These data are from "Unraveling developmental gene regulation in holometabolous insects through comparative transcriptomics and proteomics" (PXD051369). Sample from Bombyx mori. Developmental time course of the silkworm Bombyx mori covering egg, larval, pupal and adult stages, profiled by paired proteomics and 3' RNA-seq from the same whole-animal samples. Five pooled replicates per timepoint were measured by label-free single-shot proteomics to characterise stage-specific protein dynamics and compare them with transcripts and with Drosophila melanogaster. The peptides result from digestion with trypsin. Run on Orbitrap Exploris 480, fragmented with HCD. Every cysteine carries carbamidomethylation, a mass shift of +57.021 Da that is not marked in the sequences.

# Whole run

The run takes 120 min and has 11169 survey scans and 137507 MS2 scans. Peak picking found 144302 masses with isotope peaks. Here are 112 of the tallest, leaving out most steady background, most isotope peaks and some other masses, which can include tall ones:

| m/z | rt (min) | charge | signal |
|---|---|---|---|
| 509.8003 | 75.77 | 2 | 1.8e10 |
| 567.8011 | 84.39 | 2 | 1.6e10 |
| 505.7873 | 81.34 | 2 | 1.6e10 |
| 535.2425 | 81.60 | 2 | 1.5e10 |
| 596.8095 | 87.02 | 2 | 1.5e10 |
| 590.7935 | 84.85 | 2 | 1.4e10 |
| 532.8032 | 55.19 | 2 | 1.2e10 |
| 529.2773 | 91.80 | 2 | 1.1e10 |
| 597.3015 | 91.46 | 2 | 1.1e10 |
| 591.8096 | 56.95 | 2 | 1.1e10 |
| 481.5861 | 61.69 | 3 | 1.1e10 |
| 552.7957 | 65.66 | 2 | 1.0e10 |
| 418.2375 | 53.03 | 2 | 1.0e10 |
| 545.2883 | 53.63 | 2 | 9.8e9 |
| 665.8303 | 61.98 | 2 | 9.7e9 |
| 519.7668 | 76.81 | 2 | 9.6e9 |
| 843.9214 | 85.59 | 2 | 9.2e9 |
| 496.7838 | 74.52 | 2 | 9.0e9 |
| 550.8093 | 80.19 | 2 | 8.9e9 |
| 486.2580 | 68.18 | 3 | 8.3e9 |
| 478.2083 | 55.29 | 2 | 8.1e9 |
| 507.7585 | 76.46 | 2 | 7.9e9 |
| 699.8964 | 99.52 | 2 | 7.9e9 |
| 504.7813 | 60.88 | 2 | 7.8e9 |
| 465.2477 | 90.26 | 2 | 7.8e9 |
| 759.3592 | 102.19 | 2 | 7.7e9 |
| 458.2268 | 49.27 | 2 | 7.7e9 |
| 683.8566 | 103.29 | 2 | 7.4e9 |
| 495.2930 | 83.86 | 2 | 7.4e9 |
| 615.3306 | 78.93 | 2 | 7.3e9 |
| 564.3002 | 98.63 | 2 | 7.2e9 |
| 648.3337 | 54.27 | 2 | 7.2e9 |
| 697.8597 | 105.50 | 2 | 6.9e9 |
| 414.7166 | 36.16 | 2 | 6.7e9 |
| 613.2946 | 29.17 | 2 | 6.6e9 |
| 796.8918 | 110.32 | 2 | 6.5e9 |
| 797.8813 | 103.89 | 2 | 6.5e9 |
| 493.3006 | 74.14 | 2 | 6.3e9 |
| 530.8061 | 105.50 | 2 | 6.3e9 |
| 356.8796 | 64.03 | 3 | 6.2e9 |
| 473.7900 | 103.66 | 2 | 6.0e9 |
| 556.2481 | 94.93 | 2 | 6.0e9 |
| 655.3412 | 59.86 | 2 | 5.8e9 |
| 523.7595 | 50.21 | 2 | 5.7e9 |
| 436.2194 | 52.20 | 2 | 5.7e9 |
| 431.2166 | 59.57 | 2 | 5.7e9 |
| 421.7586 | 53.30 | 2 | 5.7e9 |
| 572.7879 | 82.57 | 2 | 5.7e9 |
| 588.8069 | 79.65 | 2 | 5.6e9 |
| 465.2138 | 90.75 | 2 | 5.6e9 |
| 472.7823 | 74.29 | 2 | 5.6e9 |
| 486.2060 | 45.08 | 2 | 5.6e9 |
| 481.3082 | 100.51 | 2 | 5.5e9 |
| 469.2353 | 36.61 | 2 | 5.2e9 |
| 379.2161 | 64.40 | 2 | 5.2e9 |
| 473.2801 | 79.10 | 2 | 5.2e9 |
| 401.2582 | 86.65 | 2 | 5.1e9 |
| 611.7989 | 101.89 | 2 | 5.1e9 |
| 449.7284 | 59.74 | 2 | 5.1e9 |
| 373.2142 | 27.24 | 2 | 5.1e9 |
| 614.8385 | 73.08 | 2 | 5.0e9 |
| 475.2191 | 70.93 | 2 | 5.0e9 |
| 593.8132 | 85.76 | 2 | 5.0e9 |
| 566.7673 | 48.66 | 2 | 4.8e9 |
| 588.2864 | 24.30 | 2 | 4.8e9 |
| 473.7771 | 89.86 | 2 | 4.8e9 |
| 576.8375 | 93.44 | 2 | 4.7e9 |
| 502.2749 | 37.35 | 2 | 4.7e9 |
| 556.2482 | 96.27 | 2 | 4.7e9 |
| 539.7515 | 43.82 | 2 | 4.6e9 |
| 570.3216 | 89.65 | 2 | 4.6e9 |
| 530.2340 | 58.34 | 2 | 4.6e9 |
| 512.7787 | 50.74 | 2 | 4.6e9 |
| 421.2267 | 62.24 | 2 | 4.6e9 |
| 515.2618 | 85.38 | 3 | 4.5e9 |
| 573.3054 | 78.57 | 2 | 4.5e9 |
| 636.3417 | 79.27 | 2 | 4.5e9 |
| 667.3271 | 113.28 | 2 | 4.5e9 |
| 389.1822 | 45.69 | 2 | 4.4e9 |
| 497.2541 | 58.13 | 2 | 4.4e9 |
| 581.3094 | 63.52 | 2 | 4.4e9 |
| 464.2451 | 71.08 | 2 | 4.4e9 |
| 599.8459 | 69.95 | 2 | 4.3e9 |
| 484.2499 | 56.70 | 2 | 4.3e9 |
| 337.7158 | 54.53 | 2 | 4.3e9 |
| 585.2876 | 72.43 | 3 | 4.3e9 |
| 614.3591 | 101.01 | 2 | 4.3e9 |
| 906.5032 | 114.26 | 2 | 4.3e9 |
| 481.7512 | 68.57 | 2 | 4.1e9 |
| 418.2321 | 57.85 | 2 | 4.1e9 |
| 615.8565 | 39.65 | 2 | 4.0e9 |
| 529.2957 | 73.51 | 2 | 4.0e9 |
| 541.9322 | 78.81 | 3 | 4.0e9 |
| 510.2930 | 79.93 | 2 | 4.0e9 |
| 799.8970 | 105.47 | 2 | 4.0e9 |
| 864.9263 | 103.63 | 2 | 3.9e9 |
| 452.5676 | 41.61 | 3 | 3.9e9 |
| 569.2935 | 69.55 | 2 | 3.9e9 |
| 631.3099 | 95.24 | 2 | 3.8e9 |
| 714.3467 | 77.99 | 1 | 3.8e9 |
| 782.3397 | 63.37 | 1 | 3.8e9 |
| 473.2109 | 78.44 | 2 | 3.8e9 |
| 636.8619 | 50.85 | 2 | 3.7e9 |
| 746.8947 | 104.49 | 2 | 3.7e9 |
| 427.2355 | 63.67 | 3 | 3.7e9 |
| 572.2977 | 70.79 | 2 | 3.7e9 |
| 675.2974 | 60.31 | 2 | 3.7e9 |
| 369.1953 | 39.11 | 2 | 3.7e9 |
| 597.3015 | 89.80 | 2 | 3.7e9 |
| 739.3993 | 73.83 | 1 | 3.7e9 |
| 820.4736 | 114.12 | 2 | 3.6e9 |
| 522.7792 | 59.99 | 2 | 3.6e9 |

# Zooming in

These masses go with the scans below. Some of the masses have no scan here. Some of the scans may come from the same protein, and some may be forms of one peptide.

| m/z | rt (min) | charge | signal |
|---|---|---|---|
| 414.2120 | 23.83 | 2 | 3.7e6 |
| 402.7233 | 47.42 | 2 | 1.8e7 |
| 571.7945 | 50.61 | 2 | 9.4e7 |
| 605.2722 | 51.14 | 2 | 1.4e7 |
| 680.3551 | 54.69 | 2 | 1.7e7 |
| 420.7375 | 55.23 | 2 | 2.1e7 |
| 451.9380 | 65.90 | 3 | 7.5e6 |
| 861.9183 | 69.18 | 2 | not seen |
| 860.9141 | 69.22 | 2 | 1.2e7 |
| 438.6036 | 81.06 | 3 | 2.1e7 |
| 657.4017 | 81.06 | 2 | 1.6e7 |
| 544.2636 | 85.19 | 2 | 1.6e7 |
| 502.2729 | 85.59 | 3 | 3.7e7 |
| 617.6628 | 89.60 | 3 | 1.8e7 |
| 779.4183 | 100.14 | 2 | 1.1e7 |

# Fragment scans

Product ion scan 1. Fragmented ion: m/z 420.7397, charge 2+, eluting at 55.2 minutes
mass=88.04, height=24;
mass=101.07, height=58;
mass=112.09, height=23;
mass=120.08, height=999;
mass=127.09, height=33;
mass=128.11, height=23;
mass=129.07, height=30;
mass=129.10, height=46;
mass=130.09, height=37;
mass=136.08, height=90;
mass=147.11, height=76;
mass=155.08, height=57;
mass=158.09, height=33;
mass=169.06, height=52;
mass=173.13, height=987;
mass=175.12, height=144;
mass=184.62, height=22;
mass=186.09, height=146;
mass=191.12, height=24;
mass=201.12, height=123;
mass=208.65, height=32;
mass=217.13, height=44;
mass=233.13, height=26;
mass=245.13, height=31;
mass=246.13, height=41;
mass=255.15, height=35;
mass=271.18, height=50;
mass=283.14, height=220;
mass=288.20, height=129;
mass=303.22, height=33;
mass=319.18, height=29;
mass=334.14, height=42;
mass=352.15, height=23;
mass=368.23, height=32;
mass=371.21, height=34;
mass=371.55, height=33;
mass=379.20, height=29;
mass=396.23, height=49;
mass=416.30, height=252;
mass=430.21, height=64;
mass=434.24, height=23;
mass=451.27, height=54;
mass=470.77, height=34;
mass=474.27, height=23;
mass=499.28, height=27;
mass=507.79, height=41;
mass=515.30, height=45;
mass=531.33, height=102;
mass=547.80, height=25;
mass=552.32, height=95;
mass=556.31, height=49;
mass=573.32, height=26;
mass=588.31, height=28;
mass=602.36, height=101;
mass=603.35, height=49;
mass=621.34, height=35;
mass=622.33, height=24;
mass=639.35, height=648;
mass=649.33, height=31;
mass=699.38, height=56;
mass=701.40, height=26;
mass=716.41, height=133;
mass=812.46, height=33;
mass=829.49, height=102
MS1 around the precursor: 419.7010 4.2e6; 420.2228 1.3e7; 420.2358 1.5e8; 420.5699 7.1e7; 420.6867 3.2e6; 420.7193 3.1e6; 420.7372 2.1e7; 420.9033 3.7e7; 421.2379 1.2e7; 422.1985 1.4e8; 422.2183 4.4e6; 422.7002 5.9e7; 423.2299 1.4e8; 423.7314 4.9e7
ID: SLSTYLR with an M+1 precursor
Posterior probability: 0.90
Protein: Zinc carboxypeptidase A 1 (A0A8R2M8N3)
Ions assigned: y1+ (175.12); y2+ (288.20); y3+ (451.27); y4+ (552.32); y5+ (639.35); b2+ (201.12); y1-NH3+ (158.09); y2-NH3+ (271.18); y3-NH3+ (434.24); y5-H2O+ (621.34); a2+ (173.13); internal STY-H2O (334.14); internal STY (352.15); immonium R-NH3 (112.09); immonium Y (136.08)

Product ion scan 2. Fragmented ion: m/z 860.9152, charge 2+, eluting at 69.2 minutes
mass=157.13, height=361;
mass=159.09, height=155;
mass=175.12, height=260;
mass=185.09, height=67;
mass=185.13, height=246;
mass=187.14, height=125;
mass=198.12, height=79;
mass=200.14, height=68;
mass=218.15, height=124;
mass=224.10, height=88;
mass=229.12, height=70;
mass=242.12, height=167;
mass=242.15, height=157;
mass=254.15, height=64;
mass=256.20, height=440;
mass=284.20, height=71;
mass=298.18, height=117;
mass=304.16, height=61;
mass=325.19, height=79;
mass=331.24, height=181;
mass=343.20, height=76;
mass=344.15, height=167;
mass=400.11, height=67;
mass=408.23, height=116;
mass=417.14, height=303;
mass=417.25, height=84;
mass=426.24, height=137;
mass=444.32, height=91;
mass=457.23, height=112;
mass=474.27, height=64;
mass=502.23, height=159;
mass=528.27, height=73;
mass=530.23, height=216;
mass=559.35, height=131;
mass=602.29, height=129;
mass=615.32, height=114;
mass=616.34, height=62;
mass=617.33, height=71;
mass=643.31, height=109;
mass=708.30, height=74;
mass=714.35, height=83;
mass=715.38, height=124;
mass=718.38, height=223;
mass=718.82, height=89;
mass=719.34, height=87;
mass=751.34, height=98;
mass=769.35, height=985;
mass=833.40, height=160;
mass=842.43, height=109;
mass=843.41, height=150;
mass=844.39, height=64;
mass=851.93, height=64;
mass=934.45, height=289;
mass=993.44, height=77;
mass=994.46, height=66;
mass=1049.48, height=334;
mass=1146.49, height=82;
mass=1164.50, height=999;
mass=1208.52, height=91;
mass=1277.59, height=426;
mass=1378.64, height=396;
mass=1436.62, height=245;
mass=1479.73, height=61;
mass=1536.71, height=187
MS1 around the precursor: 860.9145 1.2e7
ID: ALGTTIDDTDTAELER
Posterior probability: 0.99
Protein: Charged multivesicular body protein 7 (A0A8R2R7S8)
Ions assigned: y1+ (175.12); y2+ (304.16); y3+ (417.25); y5+ (617.33); y6+ (718.38); y7+ (833.40); y8+ (934.45); y9+ (1049.48); y10+ (1164.50); y11+ (1277.59); y12+ (1378.64); y14+ (1536.71); b2+ (185.13); b3+ (242.15); b4+ (343.20); y4-H2O+ (528.27); y10-H2O+ (1146.49); b4-H2O+ (325.19); b5-H2O+ (426.24); a2+ (157.13); internal IDD (344.15)

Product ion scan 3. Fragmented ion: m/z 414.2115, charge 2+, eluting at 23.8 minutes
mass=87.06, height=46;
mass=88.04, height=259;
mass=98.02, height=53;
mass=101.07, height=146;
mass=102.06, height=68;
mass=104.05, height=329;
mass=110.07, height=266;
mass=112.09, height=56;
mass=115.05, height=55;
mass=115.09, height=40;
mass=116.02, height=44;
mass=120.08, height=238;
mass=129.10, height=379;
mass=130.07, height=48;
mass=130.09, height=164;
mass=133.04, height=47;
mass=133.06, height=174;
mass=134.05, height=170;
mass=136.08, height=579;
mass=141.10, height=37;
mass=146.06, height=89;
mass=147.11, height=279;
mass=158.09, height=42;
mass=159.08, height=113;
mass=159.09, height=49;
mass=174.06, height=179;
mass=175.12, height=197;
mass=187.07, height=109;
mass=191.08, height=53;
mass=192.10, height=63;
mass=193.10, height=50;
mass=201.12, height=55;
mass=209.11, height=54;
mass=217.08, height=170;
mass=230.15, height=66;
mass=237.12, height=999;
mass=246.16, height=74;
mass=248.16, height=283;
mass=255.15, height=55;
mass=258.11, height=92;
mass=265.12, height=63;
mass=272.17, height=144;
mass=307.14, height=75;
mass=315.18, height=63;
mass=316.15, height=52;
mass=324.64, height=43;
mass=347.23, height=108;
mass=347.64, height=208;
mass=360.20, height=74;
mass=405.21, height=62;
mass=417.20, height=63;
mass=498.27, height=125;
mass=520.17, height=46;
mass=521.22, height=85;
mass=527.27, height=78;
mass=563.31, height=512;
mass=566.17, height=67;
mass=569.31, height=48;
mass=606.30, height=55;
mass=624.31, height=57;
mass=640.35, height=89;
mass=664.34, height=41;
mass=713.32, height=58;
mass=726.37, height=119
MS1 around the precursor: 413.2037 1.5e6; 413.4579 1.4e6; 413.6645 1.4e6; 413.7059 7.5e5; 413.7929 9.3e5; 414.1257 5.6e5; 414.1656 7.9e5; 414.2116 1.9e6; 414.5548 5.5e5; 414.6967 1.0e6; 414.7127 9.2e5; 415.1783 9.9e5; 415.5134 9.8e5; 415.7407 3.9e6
ID: TYSEVTK
Posterior probability: 0.98
Protein: Zinc carboxypeptidase A 1 (A0A8R2M8N3)
Ions assigned: y1+ (147.11); y2+ (248.16); y3+ (347.23); y5+ (563.31); y6+ (726.37); b2+ (265.12); y1-H2O+ (129.10); y1-NH3+ (130.09); y2-H2O+ (230.15); a2+ (237.12); internal SEVT (417.20); immonium E (102.06); immonium Y (136.08)

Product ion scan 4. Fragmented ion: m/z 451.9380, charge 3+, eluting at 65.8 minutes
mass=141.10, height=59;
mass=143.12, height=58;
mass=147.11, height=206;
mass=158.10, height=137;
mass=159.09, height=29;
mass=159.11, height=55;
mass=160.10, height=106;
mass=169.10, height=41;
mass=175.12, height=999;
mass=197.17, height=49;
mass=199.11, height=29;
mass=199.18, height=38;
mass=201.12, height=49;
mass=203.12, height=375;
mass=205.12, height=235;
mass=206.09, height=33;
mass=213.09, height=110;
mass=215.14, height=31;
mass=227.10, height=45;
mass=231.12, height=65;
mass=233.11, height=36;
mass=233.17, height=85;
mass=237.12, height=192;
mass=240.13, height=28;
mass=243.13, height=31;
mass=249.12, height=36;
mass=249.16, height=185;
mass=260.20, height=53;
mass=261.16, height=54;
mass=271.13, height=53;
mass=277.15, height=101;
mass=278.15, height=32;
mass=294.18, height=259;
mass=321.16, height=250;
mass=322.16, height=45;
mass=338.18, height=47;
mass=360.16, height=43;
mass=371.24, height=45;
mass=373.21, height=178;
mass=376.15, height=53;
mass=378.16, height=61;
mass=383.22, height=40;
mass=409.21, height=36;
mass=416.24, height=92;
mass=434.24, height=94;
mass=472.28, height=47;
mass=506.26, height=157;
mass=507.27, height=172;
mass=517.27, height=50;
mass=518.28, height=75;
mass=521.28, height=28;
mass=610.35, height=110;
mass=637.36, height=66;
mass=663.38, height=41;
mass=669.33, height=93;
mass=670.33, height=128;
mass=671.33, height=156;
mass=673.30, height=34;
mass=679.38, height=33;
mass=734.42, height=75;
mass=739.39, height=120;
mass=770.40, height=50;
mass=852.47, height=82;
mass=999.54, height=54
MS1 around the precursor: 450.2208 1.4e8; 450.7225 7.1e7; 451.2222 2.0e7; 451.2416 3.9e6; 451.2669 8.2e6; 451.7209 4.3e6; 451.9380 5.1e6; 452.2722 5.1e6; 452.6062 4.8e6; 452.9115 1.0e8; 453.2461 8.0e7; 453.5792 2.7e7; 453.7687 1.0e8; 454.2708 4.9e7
ID: KIIFLEGGLHAR
Posterior probability: 0.99
Protein: Zinc carboxypeptidase A 1 (A0A8R2M8N3)
Ions assigned: y1+ (175.12); y3+ (383.22); y6+ (610.35); y7+ (739.39); y8+ (852.47); y9+ (999.54)

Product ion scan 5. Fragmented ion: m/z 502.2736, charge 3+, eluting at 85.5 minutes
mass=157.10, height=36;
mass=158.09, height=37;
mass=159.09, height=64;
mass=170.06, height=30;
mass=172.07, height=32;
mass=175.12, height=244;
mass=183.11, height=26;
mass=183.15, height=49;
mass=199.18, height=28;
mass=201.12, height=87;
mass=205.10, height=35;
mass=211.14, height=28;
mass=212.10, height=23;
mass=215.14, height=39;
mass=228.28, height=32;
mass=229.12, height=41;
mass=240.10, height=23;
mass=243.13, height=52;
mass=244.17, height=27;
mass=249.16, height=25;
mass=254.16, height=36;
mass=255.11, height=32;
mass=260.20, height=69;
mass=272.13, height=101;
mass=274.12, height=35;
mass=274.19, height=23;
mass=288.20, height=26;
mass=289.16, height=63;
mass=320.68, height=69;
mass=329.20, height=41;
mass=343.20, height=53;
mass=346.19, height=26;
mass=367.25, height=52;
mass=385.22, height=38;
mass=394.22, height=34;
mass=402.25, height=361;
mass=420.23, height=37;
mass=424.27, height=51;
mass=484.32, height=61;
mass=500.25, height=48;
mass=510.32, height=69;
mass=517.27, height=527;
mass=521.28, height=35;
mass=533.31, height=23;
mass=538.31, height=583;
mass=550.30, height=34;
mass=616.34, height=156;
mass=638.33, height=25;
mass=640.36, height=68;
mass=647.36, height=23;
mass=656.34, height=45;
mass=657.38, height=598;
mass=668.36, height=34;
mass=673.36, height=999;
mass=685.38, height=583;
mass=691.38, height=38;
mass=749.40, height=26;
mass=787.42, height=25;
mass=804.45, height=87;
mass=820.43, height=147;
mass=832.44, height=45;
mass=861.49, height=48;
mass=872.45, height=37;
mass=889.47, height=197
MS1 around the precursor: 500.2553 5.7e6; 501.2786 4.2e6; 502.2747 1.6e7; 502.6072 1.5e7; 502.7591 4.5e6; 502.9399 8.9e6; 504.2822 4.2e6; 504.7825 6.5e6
ID: RPIGNFFGVDLNR
Posterior probability: 0.99
Protein: Zinc carboxypeptidase A 1 (A0A8R2M8N3)
Ions assigned: y1+ (175.12); y2+ (289.16); y3+ (402.25); y4+ (517.27); y5+ (616.34); y6+ (673.36); y7+ (820.43); b2+ (254.16); b3+ (367.25); b4+ (424.27); b5+ (538.31); b6+ (685.38); b6++ (343.20); b7+ (832.44); b8+ (889.47); y1-NH3+ (158.09); y3-NH3+ (385.22); y4-NH3+ (500.25); y6-NH3+ (656.34); b5-NH3+ (521.28); b6-NH3+ (668.36); b8-NH3+ (872.45); a5+ (510.32); a6+ (657.38); a7+ (804.45); internal GV (157.10); internal GN (172.07); internal PI-CO (183.15); internal DL-CO (201.12); internal FG (205.10); internal PI (211.14); internal DL (229.12)

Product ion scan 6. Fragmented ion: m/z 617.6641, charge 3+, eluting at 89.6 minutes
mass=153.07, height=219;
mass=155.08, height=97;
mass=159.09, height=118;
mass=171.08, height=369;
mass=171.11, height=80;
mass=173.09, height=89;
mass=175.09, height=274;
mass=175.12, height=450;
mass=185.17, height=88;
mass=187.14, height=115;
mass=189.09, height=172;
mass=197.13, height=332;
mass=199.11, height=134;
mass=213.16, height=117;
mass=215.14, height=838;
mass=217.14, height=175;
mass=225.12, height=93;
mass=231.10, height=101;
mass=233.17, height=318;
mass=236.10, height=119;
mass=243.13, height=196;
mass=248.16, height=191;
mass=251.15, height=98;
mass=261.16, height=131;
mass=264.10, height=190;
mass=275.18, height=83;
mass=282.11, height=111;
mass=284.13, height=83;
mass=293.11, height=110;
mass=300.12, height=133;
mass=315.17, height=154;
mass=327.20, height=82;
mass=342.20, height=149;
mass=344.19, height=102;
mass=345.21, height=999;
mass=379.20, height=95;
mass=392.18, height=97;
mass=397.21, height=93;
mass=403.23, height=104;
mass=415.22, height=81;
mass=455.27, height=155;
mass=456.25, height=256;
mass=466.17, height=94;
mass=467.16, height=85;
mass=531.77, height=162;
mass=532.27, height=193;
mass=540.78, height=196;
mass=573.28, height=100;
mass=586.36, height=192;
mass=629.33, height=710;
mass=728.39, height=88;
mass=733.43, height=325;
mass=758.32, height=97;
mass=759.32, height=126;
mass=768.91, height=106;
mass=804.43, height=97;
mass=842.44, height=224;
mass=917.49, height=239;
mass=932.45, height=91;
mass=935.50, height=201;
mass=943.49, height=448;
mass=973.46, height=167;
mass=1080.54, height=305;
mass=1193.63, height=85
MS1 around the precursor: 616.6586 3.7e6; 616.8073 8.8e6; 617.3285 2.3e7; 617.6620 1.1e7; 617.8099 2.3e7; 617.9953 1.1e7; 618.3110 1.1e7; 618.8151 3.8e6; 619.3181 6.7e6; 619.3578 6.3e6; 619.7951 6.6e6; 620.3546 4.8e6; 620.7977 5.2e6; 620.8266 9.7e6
ID: ELATELLHTNVPEIDR with an M+1 precursor
Posterior probability: 0.99
Protein: Charged multivesicular body protein 7 (A0A8R2R7S8)
Ions assigned: y1+ (175.12); y3+ (403.23); y4+ (532.27); y5+ (629.33); y5++ (315.17); y6+ (728.39); y7+ (842.44); y8+ (943.49); y9+ (1080.54); y9++ (540.78); y10+ (1193.63); y13++ (768.91); y14++ (804.43); b2+ (243.13); b4+ (415.22); y9-H2O++ (531.77); b2-H2O+ (225.12); b4-H2O+ (397.21); a2+ (215.14)

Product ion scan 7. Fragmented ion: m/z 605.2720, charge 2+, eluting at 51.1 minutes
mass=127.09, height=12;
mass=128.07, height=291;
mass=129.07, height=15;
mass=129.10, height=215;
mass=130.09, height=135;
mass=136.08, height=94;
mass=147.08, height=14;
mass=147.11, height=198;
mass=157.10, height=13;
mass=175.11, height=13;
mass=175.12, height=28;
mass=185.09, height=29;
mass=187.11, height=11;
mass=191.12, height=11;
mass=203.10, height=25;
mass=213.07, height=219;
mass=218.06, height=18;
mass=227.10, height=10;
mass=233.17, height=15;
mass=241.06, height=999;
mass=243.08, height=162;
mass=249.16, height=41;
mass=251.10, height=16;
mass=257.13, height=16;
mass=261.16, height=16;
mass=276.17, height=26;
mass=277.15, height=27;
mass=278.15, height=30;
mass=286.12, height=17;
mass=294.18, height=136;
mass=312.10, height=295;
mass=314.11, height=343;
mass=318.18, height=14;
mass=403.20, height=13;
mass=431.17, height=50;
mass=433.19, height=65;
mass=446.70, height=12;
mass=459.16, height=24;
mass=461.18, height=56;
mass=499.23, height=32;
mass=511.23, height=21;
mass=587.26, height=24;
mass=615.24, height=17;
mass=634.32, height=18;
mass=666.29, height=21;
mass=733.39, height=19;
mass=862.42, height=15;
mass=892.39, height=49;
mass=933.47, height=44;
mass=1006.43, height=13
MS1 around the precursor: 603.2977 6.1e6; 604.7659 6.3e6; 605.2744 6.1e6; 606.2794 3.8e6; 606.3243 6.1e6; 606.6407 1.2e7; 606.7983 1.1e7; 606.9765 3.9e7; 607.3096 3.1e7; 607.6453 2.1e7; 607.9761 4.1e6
ID: TTNPESWDMK with an M+1 precursor
Posterior probability: 0.75
Protein: Charged multivesicular body protein 7 (A0A8R2R7S8), if the peptide is right
Ions assigned: y1+ (147.11); y2+ (278.15); y5+ (666.29); y7+ (892.39); y7++ (446.70); y8+ (1006.43); b2+ (203.10); y1-H2O+ (129.10); y1-NH3+ (130.09); b2-H2O+ (185.09); a2+ (175.11)

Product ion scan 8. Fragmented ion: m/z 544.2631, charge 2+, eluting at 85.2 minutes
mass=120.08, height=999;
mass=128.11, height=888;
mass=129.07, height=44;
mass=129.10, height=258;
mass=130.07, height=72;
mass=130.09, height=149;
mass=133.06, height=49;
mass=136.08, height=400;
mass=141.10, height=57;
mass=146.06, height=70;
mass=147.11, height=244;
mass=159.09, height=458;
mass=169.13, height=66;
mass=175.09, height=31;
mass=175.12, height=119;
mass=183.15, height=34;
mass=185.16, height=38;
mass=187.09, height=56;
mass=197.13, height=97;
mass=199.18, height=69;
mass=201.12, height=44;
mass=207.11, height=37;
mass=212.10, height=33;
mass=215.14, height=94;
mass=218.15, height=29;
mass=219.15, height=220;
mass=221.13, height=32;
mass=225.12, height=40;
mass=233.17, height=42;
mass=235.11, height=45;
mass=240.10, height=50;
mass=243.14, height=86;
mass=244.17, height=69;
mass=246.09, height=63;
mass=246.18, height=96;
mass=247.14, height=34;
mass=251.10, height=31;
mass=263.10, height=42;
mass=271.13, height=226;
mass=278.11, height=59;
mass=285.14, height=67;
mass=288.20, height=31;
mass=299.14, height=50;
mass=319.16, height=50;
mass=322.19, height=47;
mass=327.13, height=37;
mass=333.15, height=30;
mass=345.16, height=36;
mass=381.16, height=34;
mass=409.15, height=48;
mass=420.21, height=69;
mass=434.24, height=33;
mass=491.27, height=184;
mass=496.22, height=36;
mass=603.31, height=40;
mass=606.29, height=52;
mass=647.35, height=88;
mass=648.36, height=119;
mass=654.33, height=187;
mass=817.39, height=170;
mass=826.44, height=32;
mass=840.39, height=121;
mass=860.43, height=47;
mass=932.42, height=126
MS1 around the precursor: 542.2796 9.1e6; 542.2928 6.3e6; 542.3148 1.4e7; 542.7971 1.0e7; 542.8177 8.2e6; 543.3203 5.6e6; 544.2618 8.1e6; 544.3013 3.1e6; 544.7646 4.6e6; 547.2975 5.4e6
ID: FVSFWTGDK with an M+1 precursor
Posterior probability: 0.60
Protein: Uncharacterized protein (A0A8R2HPV5), if the peptide is right
Ions assigned: y1+ (147.11); y3+ (319.16); y4+ (420.21); y5+ (606.29); y7+ (840.39); b2+ (247.14); y1-H2O+ (129.10); y1-NH3+ (130.09); a2+ (219.15); internal WTG (345.16); immonium F (120.08); immonium W (159.09)

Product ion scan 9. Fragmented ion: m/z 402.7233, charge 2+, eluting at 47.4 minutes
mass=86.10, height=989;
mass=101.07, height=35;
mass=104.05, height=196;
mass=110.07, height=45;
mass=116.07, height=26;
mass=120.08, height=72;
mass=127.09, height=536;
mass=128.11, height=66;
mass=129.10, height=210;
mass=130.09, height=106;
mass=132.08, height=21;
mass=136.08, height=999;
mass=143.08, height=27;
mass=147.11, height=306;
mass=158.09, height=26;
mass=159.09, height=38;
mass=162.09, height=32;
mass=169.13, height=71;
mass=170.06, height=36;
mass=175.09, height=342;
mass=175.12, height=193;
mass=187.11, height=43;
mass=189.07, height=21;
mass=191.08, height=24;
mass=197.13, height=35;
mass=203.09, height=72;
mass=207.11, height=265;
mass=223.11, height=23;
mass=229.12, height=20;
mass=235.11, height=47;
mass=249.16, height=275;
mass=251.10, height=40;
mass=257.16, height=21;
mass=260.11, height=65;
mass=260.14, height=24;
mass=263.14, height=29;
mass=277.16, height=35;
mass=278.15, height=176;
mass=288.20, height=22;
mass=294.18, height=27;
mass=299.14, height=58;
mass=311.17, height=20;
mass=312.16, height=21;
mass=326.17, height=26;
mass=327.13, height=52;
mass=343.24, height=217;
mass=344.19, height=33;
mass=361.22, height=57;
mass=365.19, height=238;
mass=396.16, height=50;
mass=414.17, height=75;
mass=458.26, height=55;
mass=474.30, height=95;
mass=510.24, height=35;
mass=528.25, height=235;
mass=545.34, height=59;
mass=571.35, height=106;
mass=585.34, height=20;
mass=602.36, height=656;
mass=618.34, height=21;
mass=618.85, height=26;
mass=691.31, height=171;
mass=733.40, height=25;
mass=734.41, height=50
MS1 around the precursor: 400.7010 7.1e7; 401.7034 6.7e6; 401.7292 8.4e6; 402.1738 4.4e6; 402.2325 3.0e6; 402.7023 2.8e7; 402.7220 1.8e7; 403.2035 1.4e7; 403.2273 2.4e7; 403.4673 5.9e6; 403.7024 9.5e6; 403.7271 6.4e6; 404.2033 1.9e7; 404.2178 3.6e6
ID: AMGALSVR
Posterior probability: 0.99
Protein: Zinc carboxypeptidase A 1 (A0A8R2M8N3)
Ions assigned: y1+ (175.12); y3+ (361.22); y4+ (474.30); y5+ (545.34); y6+ (602.36); y7+ (733.40); b2+ (203.09); b3+ (260.11); y1-NH3+ (158.09); y2-NH3+ (257.16); y3-NH3+ (344.19); y6-NH3+ (585.34); a2+ (175.09); immonium L/I (86.10); immonium M (104.05)

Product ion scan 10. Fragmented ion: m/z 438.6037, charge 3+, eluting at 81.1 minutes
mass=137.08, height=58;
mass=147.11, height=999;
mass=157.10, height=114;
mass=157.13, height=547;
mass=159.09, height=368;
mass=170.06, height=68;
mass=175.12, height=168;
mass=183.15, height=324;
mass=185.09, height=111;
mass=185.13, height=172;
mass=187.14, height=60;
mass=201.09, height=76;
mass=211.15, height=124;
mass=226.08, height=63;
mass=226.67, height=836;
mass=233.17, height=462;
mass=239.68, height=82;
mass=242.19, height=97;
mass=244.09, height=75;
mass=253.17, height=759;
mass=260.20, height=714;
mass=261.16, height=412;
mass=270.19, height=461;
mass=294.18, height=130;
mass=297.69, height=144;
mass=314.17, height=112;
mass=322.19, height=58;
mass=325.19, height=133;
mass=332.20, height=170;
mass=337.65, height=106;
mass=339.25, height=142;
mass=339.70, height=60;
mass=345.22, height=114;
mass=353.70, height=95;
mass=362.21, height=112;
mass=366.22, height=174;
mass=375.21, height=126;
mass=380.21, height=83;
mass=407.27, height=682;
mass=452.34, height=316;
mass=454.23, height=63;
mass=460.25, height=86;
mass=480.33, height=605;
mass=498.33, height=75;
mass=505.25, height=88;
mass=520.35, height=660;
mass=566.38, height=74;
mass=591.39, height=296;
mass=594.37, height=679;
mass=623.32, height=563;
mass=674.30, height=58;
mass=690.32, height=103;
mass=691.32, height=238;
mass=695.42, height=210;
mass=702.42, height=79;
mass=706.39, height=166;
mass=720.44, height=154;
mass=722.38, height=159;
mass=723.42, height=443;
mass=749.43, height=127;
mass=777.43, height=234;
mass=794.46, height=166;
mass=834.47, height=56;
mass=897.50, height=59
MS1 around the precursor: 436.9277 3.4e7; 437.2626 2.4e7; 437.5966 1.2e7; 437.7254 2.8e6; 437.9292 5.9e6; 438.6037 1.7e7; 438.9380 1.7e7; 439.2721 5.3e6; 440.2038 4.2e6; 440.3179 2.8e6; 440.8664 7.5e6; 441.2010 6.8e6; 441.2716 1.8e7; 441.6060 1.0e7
ID: LRPINEALFLK
Posterior probability: 0.99
Protein: Uncharacterized protein (A0A8R2HPV5)
Ions assigned: y1+ (147.11); y2+ (260.20); y3+ (407.27); y4+ (520.35); y5+ (591.39); y6+ (720.44); b2+ (270.19); b4+ (480.33); b5+ (594.37); b5++ (297.69); b6+ (723.42); b6++ (362.21); b7+ (794.46); y2-H2O+ (242.19); y6-H2O+ (702.42); b2-NH3+ (253.17); b3-H2O++ (175.12); b6-NH3+ (706.39); b6-NH3++ (353.70); b7-NH3+ (777.43); a3+ (339.25); a4+ (452.34); a5+ (566.38); a6+ (695.42); internal AL-CO (157.13); internal PI-CO (183.15); internal AL (185.13); internal EA (201.09); internal PI (211.15); internal NE-H2O (226.08); internal LF-CO (233.17); internal NE (244.09); internal LF (261.16); internal EAL (314.17); internal PIN (325.19); internal ALF (332.20); internal PINE (454.23)

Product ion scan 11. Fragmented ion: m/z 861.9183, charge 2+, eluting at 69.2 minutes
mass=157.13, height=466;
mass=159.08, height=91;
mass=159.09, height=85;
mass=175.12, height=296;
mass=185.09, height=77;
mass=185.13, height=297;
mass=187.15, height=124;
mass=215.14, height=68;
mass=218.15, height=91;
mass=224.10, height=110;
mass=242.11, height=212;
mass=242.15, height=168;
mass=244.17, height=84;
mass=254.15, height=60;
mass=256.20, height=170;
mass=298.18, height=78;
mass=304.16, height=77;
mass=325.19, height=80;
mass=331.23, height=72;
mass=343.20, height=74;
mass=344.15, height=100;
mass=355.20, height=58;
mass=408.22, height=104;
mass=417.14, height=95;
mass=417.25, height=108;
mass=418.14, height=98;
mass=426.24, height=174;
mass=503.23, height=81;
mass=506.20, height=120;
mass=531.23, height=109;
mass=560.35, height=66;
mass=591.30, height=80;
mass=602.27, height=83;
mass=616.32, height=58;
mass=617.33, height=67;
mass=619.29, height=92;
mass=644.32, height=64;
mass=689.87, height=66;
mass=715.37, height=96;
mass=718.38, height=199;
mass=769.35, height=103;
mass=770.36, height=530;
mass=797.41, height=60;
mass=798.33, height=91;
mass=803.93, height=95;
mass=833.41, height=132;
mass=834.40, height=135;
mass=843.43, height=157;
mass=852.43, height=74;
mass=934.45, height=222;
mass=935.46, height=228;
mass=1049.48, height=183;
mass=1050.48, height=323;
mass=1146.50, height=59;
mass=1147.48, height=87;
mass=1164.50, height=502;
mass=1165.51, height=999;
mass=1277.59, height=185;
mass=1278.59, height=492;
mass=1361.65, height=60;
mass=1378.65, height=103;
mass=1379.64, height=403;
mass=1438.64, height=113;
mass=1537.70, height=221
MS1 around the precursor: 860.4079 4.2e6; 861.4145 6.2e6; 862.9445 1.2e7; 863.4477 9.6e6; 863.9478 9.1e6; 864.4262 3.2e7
ID: ALGTTIDDTDTAELER with an M+2 precursor
Posterior probability: 0.99
Protein: Charged multivesicular body protein 7 (A0A8R2R7S8)
Ions assigned: y1+ (175.12); y2+ (304.16); y3+ (417.25); y5+ (617.33); y6+ (718.38); y7+ (833.41); y8+ (934.45); y9+ (1049.48); y10+ (1164.50); y11+ (1277.59); y12+ (1378.65); b2+ (185.13); b3+ (242.15); b4+ (343.20); y10-H2O+ (1146.50); y10-NH3+ (1147.48); b4-H2O+ (325.19); b5-H2O+ (426.24); a2+ (157.13); internal IDD (344.15); y8+ 13C (935.46); y9+ 13C (1050.48); y10+ 13C (1165.51); y11+ 13C (1278.59)

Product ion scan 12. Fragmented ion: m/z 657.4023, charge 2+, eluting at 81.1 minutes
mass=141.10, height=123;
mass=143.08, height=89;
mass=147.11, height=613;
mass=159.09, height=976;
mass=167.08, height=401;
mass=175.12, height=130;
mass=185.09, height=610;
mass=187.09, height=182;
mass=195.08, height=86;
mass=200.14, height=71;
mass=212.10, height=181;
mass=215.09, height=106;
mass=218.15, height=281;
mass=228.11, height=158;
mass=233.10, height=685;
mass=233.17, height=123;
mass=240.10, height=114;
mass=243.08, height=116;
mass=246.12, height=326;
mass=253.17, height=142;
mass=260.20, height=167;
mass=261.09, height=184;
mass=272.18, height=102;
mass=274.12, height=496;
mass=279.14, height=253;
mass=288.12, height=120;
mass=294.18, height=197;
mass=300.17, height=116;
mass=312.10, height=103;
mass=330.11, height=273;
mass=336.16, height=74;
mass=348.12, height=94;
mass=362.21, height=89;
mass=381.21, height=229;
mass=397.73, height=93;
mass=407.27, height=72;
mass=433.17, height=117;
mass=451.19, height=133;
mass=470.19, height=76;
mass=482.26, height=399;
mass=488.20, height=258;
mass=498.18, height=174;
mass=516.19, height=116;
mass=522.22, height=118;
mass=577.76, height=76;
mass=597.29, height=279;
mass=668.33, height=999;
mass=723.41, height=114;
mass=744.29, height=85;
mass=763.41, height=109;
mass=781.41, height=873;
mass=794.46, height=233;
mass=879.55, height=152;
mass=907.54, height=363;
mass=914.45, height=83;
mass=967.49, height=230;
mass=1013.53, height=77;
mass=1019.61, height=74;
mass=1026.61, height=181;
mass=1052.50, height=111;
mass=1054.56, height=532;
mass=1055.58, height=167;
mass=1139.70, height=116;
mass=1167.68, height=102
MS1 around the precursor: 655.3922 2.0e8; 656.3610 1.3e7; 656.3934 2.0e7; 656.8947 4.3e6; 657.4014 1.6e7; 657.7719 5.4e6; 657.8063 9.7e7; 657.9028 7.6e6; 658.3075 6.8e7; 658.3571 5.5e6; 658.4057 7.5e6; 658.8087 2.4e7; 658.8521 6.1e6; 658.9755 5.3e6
The same neutral mass as scan 10, in a different charge state and at about the same time. Shared peaks include that scan's b6+, b6++, b7+, y1+, y2+ and y3+.
ID: LRPINEALFLK
Posterior probability: 0.90
Protein: Uncharacterized protein (A0A8R2HPV5)
Ions assigned: y1+ (147.11); y2+ (260.20); y3+ (407.27); b6+ (723.41); b6++ (362.21); b7+ (794.46); b7++ (397.73); b8+ (907.54); b10+ (1167.68); y9-H2O+ (1026.61); b2-NH3+ (253.17); a8+ (879.55); a10+ (1139.70)
Likely co-fragmented peptide: EMSWIADTYAK, 2+, precursor 657.81. Ions: y2+ (218.15); b2+ (261.09); b3+ (348.12); y3+ (381.21); y4+ (482.26); y5+ (597.29); y6+ (668.33); y7+ (781.41); y8+ (967.49)

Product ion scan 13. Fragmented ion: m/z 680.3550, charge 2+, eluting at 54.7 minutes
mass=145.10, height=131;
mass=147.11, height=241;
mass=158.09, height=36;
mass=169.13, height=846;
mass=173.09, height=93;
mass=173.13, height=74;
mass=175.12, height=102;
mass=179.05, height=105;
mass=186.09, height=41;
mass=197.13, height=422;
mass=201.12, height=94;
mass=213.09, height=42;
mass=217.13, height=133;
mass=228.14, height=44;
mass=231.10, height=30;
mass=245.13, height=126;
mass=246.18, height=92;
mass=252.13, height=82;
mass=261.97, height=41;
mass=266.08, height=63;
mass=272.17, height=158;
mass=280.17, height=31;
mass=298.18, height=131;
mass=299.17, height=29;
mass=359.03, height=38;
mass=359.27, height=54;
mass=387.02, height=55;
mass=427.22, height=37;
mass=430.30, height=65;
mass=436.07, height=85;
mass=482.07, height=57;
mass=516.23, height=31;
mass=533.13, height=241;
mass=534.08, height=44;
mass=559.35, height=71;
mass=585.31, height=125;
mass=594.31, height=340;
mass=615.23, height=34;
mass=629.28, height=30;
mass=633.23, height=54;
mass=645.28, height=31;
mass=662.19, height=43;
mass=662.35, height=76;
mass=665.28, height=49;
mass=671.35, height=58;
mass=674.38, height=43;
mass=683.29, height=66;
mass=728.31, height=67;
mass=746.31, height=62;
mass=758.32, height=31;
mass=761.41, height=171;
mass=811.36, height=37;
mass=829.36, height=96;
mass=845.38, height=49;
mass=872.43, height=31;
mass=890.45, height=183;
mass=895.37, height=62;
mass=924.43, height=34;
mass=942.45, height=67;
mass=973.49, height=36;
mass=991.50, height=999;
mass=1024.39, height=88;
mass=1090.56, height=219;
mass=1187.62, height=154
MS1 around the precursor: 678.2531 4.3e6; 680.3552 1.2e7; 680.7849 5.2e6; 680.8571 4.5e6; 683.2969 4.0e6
ID: ATPVTESDEALVK
Posterior probability: 0.99
Protein: Charged multivesicular body protein 7 (A0A8R2R7S8)
Ions assigned: y1+ (147.11); y2+ (246.18); y3+ (359.27); y4+ (430.30); y5+ (559.35); y6+ (674.38); y7+ (761.41); y8+ (890.45); y9+ (991.50); y10+ (1090.56); y11+ (1187.62); y11++ (594.31); b2+ (173.09); y8-H2O+ (872.43); y9-H2O+ (973.49); y11-H2O++ (585.31); b3-H2O+ (252.13); a2+ (145.10); precursor-H2O++ (671.35); internal PV-CO (169.13); internal VT-CO (173.13); internal PV (197.13); internal VT (201.12); internal TE-H2O (213.09); internal TE (231.10); internal TPV-H2O (280.17); internal TPV (298.18); internal PVTE (427.22); internal PVTESD (629.28)

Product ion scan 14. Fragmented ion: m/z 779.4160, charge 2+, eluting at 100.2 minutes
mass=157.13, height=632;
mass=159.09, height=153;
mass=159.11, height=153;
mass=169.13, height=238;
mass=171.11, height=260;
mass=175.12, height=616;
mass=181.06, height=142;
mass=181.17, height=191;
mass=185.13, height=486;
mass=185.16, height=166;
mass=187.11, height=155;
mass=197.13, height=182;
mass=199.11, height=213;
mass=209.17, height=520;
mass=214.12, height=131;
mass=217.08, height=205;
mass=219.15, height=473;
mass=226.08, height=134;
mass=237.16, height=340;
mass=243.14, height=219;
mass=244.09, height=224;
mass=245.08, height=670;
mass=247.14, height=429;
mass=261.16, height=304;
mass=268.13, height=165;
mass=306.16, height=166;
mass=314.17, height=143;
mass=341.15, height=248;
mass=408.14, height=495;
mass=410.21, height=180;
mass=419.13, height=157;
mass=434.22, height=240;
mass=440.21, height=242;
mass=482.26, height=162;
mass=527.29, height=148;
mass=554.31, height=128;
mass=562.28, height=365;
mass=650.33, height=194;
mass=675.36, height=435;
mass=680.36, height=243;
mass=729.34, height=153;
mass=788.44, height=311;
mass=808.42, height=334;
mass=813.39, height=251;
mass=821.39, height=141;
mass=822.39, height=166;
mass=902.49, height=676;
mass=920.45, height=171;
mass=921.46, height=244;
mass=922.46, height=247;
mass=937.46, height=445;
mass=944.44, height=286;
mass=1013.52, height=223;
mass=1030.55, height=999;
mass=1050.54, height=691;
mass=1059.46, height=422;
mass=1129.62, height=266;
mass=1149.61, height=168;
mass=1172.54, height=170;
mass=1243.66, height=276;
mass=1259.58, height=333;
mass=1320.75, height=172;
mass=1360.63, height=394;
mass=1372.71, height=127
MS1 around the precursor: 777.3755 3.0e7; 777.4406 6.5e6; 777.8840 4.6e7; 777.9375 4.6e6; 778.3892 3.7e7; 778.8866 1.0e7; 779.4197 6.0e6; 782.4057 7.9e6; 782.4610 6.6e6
ID: ALENVQNLLQQMR with an M+1 precursor
Posterior probability: 0.99
Protein: Charged multivesicular body protein 7 (A0A8R2R7S8)
Ions assigned: y1+ (175.12); y2+ (306.16); y3+ (434.22); y4+ (562.28); y5+ (675.36); y6+ (788.44); y7+ (902.49); y8+ (1030.55); y9+ (1129.62); y10+ (1243.66); y11+ (1372.71); b2+ (185.13); b3+ (314.17); b5+ (527.29); y8-NH3+ (1013.52); b4-H2O+ (410.21); a2+ (157.13)

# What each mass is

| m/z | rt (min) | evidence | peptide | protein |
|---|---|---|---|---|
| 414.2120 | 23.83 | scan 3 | TYSEVTK | Zinc carboxypeptidase A 1 (A0A8R2M8N3) |
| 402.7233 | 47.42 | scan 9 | AMGALSVR | Zinc carboxypeptidase A 1 (A0A8R2M8N3) |
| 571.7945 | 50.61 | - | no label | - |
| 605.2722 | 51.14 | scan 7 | TTNPESWDMK with an M+1 precursor (uncertain) | Charged multivesicular body protein 7 (A0A8R2R7S8), if the peptide is right |
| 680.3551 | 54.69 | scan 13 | ATPVTESDEALVK | Charged multivesicular body protein 7 (A0A8R2R7S8) |
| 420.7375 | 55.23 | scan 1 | SLSTYLR with an M+1 precursor | Zinc carboxypeptidase A 1 (A0A8R2M8N3) |
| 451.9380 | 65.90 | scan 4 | KIIFLEGGLHAR | Zinc carboxypeptidase A 1 (A0A8R2M8N3) |
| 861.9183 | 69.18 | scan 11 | ALGTTIDDTDTAELER with an M+2 precursor | Charged multivesicular body protein 7 (A0A8R2R7S8) |
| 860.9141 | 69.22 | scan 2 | ALGTTIDDTDTAELER | Charged multivesicular body protein 7 (A0A8R2R7S8) |
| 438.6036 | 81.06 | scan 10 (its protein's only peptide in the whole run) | LRPINEALFLK | Uncharacterized protein (A0A8R2HPV5) (rests on one peptide) |
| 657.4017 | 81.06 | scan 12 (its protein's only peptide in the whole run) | LRPINEALFLK | Uncharacterized protein (A0A8R2HPV5) (rests on one peptide) |
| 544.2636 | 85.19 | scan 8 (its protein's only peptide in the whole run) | FVSFWTGDK with an M+1 precursor (uncertain) | Uncharacterized protein (A0A8R2HPV5), if the peptide is right (rests on one peptide) |
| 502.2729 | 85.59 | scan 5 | RPIGNFFGVDLNR | Zinc carboxypeptidase A 1 (A0A8R2M8N3) |
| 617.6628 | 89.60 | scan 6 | ELATELLHTNVPEIDR with an M+1 precursor | Charged multivesicular body protein 7 (A0A8R2R7S8) |
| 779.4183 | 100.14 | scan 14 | ALENVQNLLQQMR with an M+1 precursor | Charged multivesicular body protein 7 (A0A8R2R7S8) |

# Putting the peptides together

- Scans 1, 3, 4, 5 and 9: 5 peptides of Zinc carboxypeptidase A 1 (A0A8R2M8N3). These scans cover residues 136-142, 166-177, 235-247, 280-286 and 329-336 of its 441 residues.
- Scans 2, 6, 11, 13 and 14: 4 peptides of Charged multivesicular body protein 7 (A0A8R2R7S8). These scans cover residues 166-181, 230-242, 300-312 and 365-380 of its 610 residues. Scan 7 may belong here too.